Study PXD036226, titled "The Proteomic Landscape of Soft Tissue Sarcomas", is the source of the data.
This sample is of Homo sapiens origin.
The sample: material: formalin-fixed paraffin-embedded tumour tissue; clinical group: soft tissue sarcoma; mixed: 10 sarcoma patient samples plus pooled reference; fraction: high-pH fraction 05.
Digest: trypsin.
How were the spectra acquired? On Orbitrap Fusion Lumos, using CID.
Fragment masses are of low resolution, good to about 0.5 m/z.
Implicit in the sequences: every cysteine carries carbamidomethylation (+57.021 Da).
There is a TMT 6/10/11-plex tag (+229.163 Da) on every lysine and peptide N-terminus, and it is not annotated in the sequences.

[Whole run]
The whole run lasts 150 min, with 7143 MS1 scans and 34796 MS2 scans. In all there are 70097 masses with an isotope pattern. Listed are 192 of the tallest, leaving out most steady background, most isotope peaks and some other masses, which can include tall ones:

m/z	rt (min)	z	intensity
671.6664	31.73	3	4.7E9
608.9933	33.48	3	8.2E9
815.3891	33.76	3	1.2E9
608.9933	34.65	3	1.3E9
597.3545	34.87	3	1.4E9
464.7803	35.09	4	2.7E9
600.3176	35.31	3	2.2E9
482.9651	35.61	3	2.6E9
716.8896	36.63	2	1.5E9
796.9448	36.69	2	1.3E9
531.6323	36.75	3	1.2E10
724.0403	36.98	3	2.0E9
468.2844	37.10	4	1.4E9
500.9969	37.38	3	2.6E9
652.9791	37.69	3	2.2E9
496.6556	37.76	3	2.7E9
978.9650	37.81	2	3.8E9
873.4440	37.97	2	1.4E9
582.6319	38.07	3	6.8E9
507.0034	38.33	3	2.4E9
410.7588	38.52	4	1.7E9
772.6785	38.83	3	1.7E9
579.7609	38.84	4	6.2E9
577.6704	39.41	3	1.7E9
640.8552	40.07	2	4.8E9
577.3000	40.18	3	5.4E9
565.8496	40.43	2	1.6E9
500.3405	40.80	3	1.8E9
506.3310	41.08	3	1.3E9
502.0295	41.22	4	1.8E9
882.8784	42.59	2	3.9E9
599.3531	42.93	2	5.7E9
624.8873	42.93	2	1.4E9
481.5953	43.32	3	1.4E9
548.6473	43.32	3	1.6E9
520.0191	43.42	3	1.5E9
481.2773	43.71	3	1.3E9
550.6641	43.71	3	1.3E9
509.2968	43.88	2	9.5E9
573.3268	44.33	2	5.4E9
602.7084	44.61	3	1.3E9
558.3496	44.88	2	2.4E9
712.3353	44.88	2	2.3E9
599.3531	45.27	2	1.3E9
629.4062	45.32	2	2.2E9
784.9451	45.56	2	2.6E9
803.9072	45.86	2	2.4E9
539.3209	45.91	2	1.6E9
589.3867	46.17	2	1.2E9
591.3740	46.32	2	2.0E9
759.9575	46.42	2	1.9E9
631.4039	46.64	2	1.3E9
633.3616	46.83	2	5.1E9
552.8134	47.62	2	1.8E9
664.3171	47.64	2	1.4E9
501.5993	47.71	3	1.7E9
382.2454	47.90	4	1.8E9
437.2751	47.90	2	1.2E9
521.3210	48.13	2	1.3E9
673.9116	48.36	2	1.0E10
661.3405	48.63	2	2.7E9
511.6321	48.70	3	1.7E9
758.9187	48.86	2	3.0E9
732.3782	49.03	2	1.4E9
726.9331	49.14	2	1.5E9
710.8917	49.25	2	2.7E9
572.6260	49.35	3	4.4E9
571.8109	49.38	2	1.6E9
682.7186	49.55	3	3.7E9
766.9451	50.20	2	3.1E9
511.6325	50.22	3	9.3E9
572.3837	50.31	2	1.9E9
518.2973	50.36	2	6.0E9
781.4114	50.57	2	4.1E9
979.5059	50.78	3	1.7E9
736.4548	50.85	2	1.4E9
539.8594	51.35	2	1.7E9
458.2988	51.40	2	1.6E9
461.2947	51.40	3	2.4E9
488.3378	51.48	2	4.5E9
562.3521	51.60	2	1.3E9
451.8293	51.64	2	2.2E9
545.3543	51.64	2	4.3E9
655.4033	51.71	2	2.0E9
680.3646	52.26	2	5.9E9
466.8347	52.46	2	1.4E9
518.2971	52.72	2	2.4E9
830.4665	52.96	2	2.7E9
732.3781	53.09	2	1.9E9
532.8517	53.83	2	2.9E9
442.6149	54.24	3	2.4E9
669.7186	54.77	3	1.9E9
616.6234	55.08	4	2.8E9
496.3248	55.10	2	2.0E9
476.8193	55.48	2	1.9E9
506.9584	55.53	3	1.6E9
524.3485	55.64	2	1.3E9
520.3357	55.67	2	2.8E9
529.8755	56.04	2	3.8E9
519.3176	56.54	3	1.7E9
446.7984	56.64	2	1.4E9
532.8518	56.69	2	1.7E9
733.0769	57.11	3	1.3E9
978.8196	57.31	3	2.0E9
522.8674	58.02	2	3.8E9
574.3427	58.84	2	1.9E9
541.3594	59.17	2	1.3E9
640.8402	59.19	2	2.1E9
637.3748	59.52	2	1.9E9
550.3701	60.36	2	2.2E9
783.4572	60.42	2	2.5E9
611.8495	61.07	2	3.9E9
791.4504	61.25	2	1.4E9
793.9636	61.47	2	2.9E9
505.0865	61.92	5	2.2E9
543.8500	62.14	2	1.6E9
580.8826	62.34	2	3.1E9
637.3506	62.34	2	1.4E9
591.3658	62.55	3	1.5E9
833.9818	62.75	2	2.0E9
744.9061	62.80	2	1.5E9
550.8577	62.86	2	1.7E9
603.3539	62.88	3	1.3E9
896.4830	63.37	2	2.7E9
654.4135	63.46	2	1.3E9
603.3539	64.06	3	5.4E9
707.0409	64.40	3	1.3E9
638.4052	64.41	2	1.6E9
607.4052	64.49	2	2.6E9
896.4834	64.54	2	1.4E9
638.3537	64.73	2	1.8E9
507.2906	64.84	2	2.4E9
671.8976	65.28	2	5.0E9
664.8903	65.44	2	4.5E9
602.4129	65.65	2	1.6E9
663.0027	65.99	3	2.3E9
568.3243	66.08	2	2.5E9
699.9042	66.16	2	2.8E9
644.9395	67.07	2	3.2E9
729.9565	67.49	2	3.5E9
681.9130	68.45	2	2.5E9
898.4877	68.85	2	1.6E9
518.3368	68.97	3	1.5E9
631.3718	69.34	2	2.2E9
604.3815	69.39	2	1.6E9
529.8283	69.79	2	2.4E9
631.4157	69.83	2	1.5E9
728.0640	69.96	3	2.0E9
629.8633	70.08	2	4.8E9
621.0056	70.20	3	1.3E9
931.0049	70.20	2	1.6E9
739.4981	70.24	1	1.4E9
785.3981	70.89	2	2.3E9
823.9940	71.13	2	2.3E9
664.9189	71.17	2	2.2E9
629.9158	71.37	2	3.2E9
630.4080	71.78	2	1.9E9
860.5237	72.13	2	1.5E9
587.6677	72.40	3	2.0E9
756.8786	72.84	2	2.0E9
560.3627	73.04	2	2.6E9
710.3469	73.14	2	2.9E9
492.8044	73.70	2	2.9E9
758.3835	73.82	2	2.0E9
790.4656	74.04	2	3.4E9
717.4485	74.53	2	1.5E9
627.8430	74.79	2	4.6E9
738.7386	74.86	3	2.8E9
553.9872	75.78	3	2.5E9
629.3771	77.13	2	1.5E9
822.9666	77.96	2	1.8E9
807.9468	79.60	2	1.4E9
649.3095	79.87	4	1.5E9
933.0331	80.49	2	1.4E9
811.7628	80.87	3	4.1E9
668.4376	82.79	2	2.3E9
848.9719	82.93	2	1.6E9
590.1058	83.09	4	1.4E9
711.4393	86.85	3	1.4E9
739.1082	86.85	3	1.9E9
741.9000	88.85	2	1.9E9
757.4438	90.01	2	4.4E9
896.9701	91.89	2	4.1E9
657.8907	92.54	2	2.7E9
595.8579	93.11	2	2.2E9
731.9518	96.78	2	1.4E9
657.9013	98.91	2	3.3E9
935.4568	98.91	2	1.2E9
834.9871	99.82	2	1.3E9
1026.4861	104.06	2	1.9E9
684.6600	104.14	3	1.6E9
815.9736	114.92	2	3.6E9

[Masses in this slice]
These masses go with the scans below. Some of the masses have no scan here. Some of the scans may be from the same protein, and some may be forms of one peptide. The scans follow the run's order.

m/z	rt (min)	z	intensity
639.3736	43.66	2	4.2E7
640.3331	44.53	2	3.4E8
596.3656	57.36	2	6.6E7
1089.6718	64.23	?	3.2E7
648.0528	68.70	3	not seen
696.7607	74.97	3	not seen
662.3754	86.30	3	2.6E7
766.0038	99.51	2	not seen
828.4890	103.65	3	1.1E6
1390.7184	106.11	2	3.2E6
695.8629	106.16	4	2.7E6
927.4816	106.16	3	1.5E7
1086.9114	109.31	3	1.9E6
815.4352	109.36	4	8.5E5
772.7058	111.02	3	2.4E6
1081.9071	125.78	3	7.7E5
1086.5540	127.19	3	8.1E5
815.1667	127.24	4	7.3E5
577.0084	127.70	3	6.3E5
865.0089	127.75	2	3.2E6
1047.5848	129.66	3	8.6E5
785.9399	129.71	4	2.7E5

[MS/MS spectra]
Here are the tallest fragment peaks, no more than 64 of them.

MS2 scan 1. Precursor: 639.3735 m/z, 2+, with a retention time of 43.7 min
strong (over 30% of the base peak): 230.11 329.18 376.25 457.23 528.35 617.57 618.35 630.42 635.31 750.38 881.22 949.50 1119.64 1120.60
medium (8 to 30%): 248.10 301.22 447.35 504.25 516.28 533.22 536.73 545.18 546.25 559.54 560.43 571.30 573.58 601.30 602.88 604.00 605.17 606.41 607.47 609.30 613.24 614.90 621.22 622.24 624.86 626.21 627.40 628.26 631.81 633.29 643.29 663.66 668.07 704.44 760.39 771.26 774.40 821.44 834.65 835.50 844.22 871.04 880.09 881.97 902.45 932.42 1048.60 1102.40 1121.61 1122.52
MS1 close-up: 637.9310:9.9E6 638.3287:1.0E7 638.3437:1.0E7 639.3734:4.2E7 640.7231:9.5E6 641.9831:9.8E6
Candidate sequences:
#1 VQAN(+0.98)MGAK | very strong, 99%
From: Methylmalonate-semialdehyde/malonate-semialdehyde dehydrogenase [acylating], mitochondrial (ALDH6A1, Q02252)
Marked peaks: 635.31 y(4), 630.42 precursor-H2O++, 618.35 y(4)-NH3, 457.23 b(2), 528.35 b(3), 949.50 y(7), 750.38 y(5), 329.18 b(1), 376.25 y(1), 301.22 a(1), 821.44 y(6), 504.25 y(3), 774.40 b(5), 902.45 b(7), 447.35 y(2), 643.29 b(4), 932.42 y(7)-NH3

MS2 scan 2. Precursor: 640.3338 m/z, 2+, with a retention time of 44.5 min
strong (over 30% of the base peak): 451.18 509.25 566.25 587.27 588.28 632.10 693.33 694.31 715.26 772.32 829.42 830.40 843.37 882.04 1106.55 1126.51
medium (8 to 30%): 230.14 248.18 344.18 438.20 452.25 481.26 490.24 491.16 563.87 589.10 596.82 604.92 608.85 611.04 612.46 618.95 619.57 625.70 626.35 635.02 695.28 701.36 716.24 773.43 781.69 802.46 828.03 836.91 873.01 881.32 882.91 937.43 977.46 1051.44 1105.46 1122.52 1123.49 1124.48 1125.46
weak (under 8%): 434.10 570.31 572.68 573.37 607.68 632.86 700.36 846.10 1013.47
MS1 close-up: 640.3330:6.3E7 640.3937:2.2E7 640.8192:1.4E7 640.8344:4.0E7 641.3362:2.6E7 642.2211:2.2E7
Candidate sequences:
#1 NQDLEFER | weak, 55%
#2 anything else | weak, 45%
From: Cytoplasmic aconitate hydratase (ACO1, P21399), if the peptide is right
Marked peaks: 587.27 b(3), 632.10 precursor-NH3++, 693.33 y(5), 829.42 b(5), 451.18 y(3), 1105.46 b(7), 344.18 b(1), 700.36 b(4), 570.31 b(3)-NH3, 434.10 y(3)-NH3

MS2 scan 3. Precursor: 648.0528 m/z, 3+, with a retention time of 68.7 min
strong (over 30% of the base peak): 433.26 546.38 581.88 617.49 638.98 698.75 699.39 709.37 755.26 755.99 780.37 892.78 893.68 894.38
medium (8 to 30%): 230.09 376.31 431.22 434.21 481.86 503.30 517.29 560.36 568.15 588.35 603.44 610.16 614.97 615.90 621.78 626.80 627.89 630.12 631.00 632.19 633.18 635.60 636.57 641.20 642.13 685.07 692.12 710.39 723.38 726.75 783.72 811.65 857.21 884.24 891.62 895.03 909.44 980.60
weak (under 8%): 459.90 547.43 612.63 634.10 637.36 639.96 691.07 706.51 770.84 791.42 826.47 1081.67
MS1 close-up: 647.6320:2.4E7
Candidate sequences:
#1 MKE(+14.02)TAEAYLGK | strong, 90%
From: Endoplasmic reticulum chaperone BiP (HSPA5, P11021)
Marked peaks: 581.88 b(6)++, 617.49 b(7)++, 698.75 b(8)++, 433.26 y(2), 755.26 b(9)++, 546.38 y(3), 709.37 y(4), 780.37 y(5), 642.13 precursor-H2O+++, 517.29 b(5)++, 431.22 b(3)++, 376.31 y(1), 481.86 b(4)++ or y(7)-H2O++, 710.39 y(4) iso1, 909.44 y(6), 434.21 y(2) iso1, 980.60 y(7), 1081.67 y(8), 612.63 y(9)++, 791.42 y(10)++, 547.43 y(3) iso1

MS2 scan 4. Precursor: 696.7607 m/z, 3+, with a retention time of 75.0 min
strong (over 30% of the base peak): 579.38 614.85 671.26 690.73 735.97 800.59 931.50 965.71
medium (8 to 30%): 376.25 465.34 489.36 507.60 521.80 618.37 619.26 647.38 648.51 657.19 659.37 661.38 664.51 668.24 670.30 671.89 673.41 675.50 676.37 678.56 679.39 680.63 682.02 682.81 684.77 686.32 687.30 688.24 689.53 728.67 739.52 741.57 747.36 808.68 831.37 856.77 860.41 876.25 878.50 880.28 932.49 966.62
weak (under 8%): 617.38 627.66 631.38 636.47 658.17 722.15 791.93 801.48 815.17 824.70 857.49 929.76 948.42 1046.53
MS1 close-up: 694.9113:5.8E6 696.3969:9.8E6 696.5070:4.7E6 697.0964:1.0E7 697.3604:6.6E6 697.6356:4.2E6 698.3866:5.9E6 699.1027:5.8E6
Candidate sequences:
#1 VKENIDALEELK | very strong, 99%
From: 4-hydroxyphenylpyruvate dioxygenase (HPD, P32754)
Marked peaks: 579.38 b(6)++, 614.85 b(7)++, 735.97 b(9)++, 800.59 b(10)++, 671.26 b(8)++, 690.73 precursor-H2O+++, 931.50 y(6), 376.25 y(1), 747.36 y(4), 489.36 y(2), 618.37 y(3), 860.41 y(5), 465.34 b(4)++, 619.26 y(3) iso1, 521.80 b(5)++, 932.49 y(6) iso1, 1046.53 y(7)

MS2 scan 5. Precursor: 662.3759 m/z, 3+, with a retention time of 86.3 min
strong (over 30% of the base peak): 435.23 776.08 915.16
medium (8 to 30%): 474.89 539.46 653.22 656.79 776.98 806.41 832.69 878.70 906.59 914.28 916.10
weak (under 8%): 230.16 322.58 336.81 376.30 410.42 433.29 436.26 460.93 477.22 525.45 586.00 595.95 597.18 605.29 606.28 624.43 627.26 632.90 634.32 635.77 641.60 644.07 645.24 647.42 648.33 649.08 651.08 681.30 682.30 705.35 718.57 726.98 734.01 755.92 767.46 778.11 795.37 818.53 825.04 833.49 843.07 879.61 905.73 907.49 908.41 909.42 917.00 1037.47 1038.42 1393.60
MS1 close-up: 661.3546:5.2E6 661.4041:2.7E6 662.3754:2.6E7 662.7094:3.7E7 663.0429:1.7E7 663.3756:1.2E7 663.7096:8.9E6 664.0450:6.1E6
Candidate sequences:
#1 AKFE(+14.02)ELNMDLFR | moderate, 80%
#2 anything else | very weak, 20%
From: Endoplasmic reticulum chaperone BiP (HSPA5, P11021), if the peptide is right
Marked peaks: 776.08 b(9)++, 435.23 y(3), 832.69 b(10)++, 539.46 b(5)++, 474.89 b(4)++, 653.22 b(7)++, 656.79 precursor-H2O+++, 436.26 y(3) iso1, 595.95 b(6)++, 908.41 y(7), 718.57 b(8)++, 843.07 y(11)++, 1037.47 y(8), 795.37 y(6), 644.07 b(7)-H2O++, 1038.42 y(8) iso1, 909.42 y(7) iso1, 681.30 y(5)

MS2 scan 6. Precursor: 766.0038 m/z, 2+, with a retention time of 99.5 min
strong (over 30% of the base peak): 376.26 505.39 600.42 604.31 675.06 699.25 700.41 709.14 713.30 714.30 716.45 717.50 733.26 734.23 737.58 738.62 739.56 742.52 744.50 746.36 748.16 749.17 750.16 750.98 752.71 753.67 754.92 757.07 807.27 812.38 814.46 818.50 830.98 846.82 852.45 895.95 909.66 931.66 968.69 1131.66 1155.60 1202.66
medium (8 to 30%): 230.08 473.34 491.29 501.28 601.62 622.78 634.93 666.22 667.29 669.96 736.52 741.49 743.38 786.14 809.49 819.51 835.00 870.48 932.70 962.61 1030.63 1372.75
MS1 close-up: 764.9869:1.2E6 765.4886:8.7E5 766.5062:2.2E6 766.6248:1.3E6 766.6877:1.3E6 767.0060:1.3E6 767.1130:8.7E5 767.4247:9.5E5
Candidate sequences:
#1 AVTVLTLLDK | very strong, 99%
From: Caveolae-associated protein 2 (CAVIN2, O95810)
Marked peaks: 376.26 y(1), 1155.60 b(9), 757.07 precursor-H2O++, 713.30 b(5), 814.46 b(6), 931.66 y(6), 1131.66 y(8), 604.31 y(3), 818.50 y(5), 714.30 b(5) iso1, 600.42 b(4), 491.29 y(2), 1030.63 y(7), 501.28 b(3), 473.34 a(3), 932.70 y(6) iso1

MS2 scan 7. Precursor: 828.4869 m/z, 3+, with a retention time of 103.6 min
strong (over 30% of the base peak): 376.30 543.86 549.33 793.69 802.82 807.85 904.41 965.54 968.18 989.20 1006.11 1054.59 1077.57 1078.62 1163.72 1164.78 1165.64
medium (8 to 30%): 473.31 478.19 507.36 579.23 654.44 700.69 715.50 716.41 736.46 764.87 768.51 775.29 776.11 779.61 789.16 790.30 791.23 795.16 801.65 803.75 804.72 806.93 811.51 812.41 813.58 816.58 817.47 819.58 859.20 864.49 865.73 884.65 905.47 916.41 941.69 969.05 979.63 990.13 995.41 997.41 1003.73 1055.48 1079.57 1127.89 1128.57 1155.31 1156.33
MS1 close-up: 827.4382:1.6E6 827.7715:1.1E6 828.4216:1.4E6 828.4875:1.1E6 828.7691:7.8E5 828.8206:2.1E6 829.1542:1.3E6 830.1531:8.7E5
Candidate sequences:
#1 TFAPEEISAMVLTKMK | very strong, 99%
From: Endoplasmic reticulum chaperone BiP (HSPA5, P11021)
Marked peaks: 968.18 y(13)++, 549.33 b(3), 1054.59 b(15)++, 1078.62 y(5), 989.20 b(14)++, 543.86 b(8)-H2O++, 965.54 y(4), 376.30 y(1), 1077.57 y(15)++, 904.41 b(6), 507.36 y(2), 1003.73 y(14)++, 478.19 b(2), 1079.57 y(5) iso1, 775.29 b(5), 905.47 b(6) iso1, 864.49 y(3)

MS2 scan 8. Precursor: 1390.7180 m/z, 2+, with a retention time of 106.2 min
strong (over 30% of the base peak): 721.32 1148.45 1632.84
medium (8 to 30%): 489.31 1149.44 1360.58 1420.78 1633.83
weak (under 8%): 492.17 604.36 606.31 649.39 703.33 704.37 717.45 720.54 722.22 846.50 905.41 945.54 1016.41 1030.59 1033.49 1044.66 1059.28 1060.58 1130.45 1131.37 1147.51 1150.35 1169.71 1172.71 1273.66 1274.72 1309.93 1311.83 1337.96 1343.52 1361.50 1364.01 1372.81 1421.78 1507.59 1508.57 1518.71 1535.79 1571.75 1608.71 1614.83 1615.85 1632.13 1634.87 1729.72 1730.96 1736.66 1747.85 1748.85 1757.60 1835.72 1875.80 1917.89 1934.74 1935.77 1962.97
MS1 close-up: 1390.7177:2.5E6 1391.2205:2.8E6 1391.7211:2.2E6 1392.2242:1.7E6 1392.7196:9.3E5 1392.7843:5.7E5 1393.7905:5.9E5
Candidate sequences:
#1 DFNDPSQDPDFTQVVELDLK | very strong, 99%
From: Cytoplasmic aconitate hydratase (ACO1, P21399)
Marked peaks: 1632.84 y(12), 1148.45 b(8), 721.32 b(4), 1633.83 y(12) iso1, 1420.78 y(10), 1360.58 b(10), 1149.44 b(8) iso1, 489.31 y(2), 1747.85 y(13), 945.54 y(6), 722.22 b(4) iso1, 1033.49 b(7), 1614.83 y(12)-H2O, 606.31 b(3), 1835.72 b(14), 1273.66 y(9), 846.50 y(5), 1421.78 y(10) iso1, 1361.50 b(10) iso1, 1131.37 b(8)-NH3, 1507.59 b(11), 1934.74 b(15), 1044.66 y(7), 717.45 y(4), 604.36 y(3), 1130.45 b(8)-H2O, 1748.85 y(13) iso1, 1736.66 b(13), 1172.71 y(8), 905.41 b(6), 703.33 b(4)-H2O, 1016.41 b(7)-NH3, 1935.77 b(15) iso1, 1608.71 b(12), 1508.57 b(11) iso1, 1274.72 y(9) iso1

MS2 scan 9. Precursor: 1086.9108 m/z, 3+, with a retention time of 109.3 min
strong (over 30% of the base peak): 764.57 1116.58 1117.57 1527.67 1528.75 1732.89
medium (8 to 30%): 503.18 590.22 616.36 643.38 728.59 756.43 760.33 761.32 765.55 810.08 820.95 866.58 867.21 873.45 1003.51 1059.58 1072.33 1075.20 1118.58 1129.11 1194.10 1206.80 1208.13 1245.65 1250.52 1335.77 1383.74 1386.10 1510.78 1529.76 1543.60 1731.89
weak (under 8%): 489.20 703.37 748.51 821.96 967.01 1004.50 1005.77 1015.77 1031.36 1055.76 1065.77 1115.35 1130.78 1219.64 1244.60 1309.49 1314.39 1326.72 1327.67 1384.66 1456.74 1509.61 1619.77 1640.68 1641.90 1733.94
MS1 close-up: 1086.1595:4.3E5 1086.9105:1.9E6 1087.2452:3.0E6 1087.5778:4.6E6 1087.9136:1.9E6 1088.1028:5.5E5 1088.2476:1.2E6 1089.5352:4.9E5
Candidate sequences:
#1 SNLVGM(+15.99)GVIPLEYLPGENADALGLTGQER | very strong, 99%
From: Cytoplasmic aconitate hydratase (ACO1, P21399)
Marked peaks: 1116.58 b(9), 1117.57 b(9) iso1, 1528.75 y(15) iso1, 764.57 y(15)++, 1527.67 y(15), 1732.89 b(14) iso1, 1731.89 b(14), 1072.33 y(20)++, 810.08 b(13)++, 760.33 y(7), 1250.52 b(22)++, 1059.58 y(10), 1003.51 b(8), 590.22 y(5), 866.58 b(14)++, 643.38 b(4), 1194.10 b(21)++, 728.59 b(12)++, 1206.80 y(23)++, 820.95 y(16)++, 873.45 y(8), 1386.10 b(25)++, 1004.50 b(8) iso1, 1326.72 b(11), 489.20 y(4), 703.37 y(6), 1327.67 b(11) iso1, 1244.60 y(12), 967.01 y(18)++, 1509.61 y(15)-H2O, 1640.68 y(16)

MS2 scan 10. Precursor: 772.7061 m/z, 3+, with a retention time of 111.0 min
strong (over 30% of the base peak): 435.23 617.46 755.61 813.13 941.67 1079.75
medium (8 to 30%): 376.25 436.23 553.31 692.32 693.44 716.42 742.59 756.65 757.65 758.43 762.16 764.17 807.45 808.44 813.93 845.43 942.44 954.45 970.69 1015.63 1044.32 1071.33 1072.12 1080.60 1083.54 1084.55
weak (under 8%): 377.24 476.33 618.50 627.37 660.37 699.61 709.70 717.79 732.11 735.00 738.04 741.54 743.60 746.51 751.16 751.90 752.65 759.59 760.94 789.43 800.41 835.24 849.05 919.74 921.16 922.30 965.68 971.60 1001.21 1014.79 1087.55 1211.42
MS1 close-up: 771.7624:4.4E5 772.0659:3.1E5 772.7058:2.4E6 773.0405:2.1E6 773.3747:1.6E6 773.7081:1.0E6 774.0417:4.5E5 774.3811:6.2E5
Candidate sequences:
#1 FVTTEFEPCFDAADFIR with a sodium ion in place of a proton (+21.982 Da); the site is not settled | weak, 40%
#2 anything else | weak, 60%
From: Glycine amidinotransferase, mitochondrial (GATM, P50440), if the peptide is right
Marked peaks: 941.67 b(14)++, 755.61 y(12)++ or b(10)++, 813.13 b(11)++, 435.23 y(3), 807.45 y(7) or b(5), 692.32 y(6), 970.69 y(16)++, 693.44 y(6) iso1, 553.31 b(7)++, 436.23 y(3) iso1, 1071.33 b(16)++, 954.45 y(8) or b(6), 921.16 y(15)++, 1211.42 y(10), 660.37 b(4)-H2O, 1087.55 b(7)-H2O, 476.33 b(2)

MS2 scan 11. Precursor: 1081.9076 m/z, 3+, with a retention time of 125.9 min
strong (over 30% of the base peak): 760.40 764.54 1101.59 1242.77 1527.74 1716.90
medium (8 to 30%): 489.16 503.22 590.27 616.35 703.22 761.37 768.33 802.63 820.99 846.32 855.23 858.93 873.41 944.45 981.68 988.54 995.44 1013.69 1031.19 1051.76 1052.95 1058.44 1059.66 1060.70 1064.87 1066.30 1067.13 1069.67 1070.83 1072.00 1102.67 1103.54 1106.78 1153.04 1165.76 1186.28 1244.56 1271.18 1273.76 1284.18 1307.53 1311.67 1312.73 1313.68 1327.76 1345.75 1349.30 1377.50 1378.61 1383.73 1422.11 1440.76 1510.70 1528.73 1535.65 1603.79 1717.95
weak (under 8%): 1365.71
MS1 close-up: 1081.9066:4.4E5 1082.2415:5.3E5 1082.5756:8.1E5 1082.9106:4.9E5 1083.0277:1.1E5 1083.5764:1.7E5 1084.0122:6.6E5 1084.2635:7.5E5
Compared with scan 9, this peptide measures about 15.01 Da lighter. The peaks in common include that scan's y(7), y(8), y(10), y(12), y(15), y(15)++, y(16)++ and y(20)++. Shifted by that mass, divided by the ion's charge: scan 9's b(8) to 988.54, b(9) to 1101.59, b(11) to 1311.67, b(14) to 1716.90, b(14)++ to 858.93.
Candidate sequences:
#1 SN(+0.98)LVGMGVIPLEYLPGENADALGLTGQER | strong, 85%
#2 anything else | very weak, 15%
From: Cytoplasmic aconitate hydratase (ACO1, P21399)
Marked peaks: 1101.59 b(9), 1527.74 y(15), 1716.90 b(14), 760.40 y(7), 1242.77 b(22)++, 764.54 y(15)++, 858.93 b(14)++, 1528.73 y(15) iso1, 1327.76 b(24)++, 1102.67 b(9) iso1, 1059.66 y(10), 1186.28 b(21)++, 988.54 b(8), 761.37 y(7) iso1, 820.99 y(16)++, 1717.95 b(14) iso1, 590.27 y(5), 1072.00 y(20)++, 1603.79 b(13), 1271.18 b(23)++, 873.41 y(8), 1244.56 y(12), 1440.76 b(12), 616.35 a(4), 703.22 y(6), 1311.67 b(11), 489.16 y(4), 1510.70 y(15)-NH3, 944.45 y(9)

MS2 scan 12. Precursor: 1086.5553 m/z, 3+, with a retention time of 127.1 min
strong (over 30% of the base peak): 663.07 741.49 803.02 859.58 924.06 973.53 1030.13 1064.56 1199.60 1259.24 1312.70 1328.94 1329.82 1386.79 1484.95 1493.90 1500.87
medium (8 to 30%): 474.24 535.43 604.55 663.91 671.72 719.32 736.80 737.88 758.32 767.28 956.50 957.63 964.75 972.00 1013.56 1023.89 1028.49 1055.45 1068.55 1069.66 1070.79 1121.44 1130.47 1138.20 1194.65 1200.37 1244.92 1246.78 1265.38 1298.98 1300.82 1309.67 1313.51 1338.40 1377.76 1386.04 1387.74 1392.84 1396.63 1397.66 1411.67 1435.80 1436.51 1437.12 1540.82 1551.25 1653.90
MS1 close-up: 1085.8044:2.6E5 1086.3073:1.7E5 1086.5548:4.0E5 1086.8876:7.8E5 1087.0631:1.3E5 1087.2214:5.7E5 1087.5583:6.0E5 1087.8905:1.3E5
Candidate sequences:
#1 EDANVFASAMMHALEVLNSQETGPTLPR | very strong, 99%
From: Protein enabled homolog (ENAH, Q8N8S7)
Marked peaks: 924.06 b(15)++, 973.53 b(16)++, 1493.90 b(26)++, 1386.79 b(24)++, 803.02 b(13)++, 1259.24 b(21)++, 1484.95 b(26)-H2O++, 1199.60 y(11), 1030.13 b(17)++, 1312.70 y(12), 859.58 b(14)++, 741.49 y(7), 1309.67 b(22)++, 758.32 b(5), 1392.84 y(26)++, 1068.55 y(10)-NH3, 1540.82 y(14), 1653.90 y(15), 1396.63 b(11), 1069.66 y(10)-NH3 iso1, 1338.40 b(23)++, 767.28 b(12)++, 1130.47 b(19)++, 1313.51 y(12) iso1, 1437.12 b(25)++, 1411.67 y(13), 1397.66 b(11) iso1, 1377.76 b(24)-H2O++, 474.24 b(2), 1194.65 b(20)++

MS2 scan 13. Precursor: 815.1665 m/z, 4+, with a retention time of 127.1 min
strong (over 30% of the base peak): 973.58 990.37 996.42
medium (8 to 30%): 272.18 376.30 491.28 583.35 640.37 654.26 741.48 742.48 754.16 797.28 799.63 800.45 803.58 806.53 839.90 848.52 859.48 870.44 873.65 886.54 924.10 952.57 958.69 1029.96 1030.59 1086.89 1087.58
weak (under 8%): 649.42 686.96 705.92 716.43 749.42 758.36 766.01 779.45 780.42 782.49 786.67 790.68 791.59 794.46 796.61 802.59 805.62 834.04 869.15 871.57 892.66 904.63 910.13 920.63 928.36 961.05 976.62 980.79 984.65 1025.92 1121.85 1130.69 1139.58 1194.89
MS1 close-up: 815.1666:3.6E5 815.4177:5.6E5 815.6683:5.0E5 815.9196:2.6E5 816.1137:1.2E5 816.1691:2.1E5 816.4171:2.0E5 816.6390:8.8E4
The same neutral mass as scan 12, in a different charge state and at about the same time. The peaks in common include scan 12's b(5), b(14)++, b(15)++, b(16)++, b(17)++, b(19)++ and y(7).
Candidate sequences:
#1 EDANVFASAMMHALEVLNSQETGPTLPR | very strong, 99%
From: Protein enabled homolog (ENAH, Q8N8S7)
Marked peaks: 973.58 b(16)++, 1029.96 b(17)++, 924.10 b(15)++, 272.18 y(2), 583.35 y(5), 741.48 y(7), 640.37 y(6), 859.48 b(14)++, 870.44 y(8), 1086.89 b(18)++, 742.48 y(7) iso1, 976.62 b(7), 1130.69 b(19)++, 758.36 b(5), 871.57 y(8) iso1

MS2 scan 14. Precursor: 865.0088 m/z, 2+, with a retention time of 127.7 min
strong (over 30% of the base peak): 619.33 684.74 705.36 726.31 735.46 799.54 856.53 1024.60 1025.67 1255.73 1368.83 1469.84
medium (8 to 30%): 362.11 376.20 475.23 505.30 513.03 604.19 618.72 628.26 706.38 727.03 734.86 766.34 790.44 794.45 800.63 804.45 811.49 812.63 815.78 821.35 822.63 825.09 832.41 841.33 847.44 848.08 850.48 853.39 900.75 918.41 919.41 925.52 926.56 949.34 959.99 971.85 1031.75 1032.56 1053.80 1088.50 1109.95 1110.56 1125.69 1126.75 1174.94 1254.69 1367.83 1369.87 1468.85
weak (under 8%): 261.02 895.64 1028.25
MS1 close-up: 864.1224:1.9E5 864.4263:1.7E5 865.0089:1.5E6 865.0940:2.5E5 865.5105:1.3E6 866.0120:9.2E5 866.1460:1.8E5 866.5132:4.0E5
Candidate sequences:
#1 IIELLNVTELTQN | very strong, 99%
From: Signal transducer and activator of transcription 1-alpha/beta (STAT1, P42224)
Marked peaks: 1024.60 b(7), 705.36 y(6), 1367.83 b(10), 362.11 y(3), 811.49 b(5), 706.38 y(6) iso1, 1125.69 b(8), 1254.69 b(9), 1468.85 b(11), 475.23 y(4), 918.41 y(8), 804.45 y(7), 925.52 b(6), 604.19 y(5), 261.02 y(2)

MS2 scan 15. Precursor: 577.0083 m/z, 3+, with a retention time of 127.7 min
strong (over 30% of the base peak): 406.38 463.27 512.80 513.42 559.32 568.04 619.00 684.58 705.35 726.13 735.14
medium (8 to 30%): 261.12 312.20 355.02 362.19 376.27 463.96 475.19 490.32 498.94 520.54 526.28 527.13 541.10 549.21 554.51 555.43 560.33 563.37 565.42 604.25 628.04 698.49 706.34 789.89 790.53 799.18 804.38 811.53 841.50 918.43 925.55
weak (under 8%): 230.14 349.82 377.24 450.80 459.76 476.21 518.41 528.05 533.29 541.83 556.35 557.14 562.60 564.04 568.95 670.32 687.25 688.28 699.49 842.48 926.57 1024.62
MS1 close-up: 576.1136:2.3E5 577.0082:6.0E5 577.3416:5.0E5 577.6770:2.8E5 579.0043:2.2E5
The same neutral mass as scan 14, in a different charge state and at about the same time. Recurring here: that scan's b(7), y(2), y(3), y(4), y(5), y(6), y(7) and y(8).
Candidate sequences:
#1 IIELLNVTELTQN | strong, 90%
From: Signal transducer and activator of transcription 1-alpha/beta (STAT1, P42224)
Marked peaks: 512.80 b(7)++, 735.14 b(11)++, 684.58 b(10)++, 705.35 y(6), 726.13 b(11)-H2O++, 619.00 b(9)-H2O++, 406.38 b(5)++, 463.27 b(6)++, 799.18 b(12)++, 563.37 b(8)++, 698.49 b(4), 554.51 b(8)-H2O++, 925.55 b(6), 628.04 b(9)++, 811.53 b(5), 706.34 y(6) iso1, 475.19 y(4), 362.19 y(3), 604.25 y(5), 261.12 y(2), 918.43 y(8), 804.38 y(7), 1024.62 b(7), 926.57 b(6) iso1, 699.49 b(4) iso1, 476.21 y(4) iso1

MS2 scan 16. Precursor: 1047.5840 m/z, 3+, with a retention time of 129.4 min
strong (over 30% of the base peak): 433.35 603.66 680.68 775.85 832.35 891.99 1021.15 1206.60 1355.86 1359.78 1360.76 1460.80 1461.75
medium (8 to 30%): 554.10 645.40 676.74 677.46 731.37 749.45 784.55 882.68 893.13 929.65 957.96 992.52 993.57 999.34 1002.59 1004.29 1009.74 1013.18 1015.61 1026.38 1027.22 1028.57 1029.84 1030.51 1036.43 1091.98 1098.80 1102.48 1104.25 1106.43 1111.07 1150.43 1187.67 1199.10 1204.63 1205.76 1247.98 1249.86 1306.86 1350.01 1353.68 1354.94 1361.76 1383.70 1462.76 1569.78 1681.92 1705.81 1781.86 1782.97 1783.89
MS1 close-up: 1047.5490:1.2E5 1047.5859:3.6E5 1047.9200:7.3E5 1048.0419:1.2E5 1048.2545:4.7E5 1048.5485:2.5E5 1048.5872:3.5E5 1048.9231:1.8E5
Candidate sequences:
#1 YVWAATAGGVFQSITPIEIDM(+15.99)IVGK | strong, 90%
From: Isoform IIb of Profilin-2 (PFN2, P35080-2) (or a close relative)
Marked peaks: 1359.78 y(10), 832.35 b(14)-H2O++, 1461.75 y(11) iso1, 1460.80 y(11), 680.68 y(10)++, 433.35 y(2), 1205.76 b(10), 1354.94 b(23)++, 731.37 b(4)-H2O or y(11)++, 784.55 b(13)++, 1782.97 b(15) iso1, 749.45 b(4), 1383.70 b(24)++, 882.68 b(15)-H2O++, 1781.86 b(15), 992.52 b(7), 1002.59 y(7)-H2O, 1106.43 b(9), 645.40 y(4), 1111.07 y(19)++, 1187.67 b(10)-H2O or y(21)-H2O++

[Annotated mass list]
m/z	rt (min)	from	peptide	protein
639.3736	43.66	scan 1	VQAN(+0.98)MGAK	ALDH6A1
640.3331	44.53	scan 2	NQDLEFER (uncertain)	ACO1, if the peptide is right
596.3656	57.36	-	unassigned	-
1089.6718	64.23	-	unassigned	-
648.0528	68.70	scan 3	MKE(+14.02)TAEAYLGK	HSPA5
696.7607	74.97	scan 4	VKENIDALEELK	HPD
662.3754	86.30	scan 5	AKFE(+14.02)ELNMDLFR (uncertain)	HSPA5, if the peptide is right
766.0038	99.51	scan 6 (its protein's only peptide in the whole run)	AVTVLTLLDK	CAVIN2 (rests on one peptide)
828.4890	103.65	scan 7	TFAPEEISAMVLTKMK	HSPA5
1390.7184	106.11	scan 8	DFNDPSQDPDFTQVVELDLK	ACO1
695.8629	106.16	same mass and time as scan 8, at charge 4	DFNDPSQDPDFTQVVELDLK	ACO1
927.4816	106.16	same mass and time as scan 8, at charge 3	DFNDPSQDPDFTQVVELDLK	ACO1
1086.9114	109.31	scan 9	SNLVGM(+15.99)GVIPLEYLPGENADALGLTGQER	ACO1
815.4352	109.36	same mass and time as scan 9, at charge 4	SNLVGM(+15.99)GVIPLEYLPGENADALGLTGQER	ACO1
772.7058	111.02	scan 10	FVTTEFEPCFDAADFIR and a sodium ion in place of a proton (+21.982 Da), position not fixed by the fragments (only a guess)	GATM, if the peptide is right
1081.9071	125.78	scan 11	SN(+0.98)LVGMGVIPLEYLPGENADALGLTGQER	ACO1
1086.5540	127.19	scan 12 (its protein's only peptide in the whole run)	EDANVFASAMMHALEVLNSQETGPTLPR	ENAH (rests on one peptide)
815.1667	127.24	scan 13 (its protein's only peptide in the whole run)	EDANVFASAMMHALEVLNSQETGPTLPR	ENAH (rests on one peptide)
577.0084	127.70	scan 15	IIELLNVTELTQN	STAT1
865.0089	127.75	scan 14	IIELLNVTELTQN	STAT1
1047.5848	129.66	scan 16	YVWAATAGGVFQSITPIEIDM(+15.99)IVGK	PFN2 (or a close relative)
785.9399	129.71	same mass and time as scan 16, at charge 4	YVWAATAGGVFQSITPIEIDM(+15.99)IVGK	PFN2 (or a close relative)

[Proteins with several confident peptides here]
- Scans 3 and 7: 2 peptides of Endoplasmic reticulum chaperone BiP (HSPA5, P11021). These scans cover residues 139-163 of its 654 residues. Scan 5 may belong here too.
- Scans 8, 9 and 11: 2 peptides of Cytoplasmic aconitate hydratase (ACO1, P21399). These scans cover residues 345-364 and 806-834 of its 889 residues. Scan 2 may belong here too.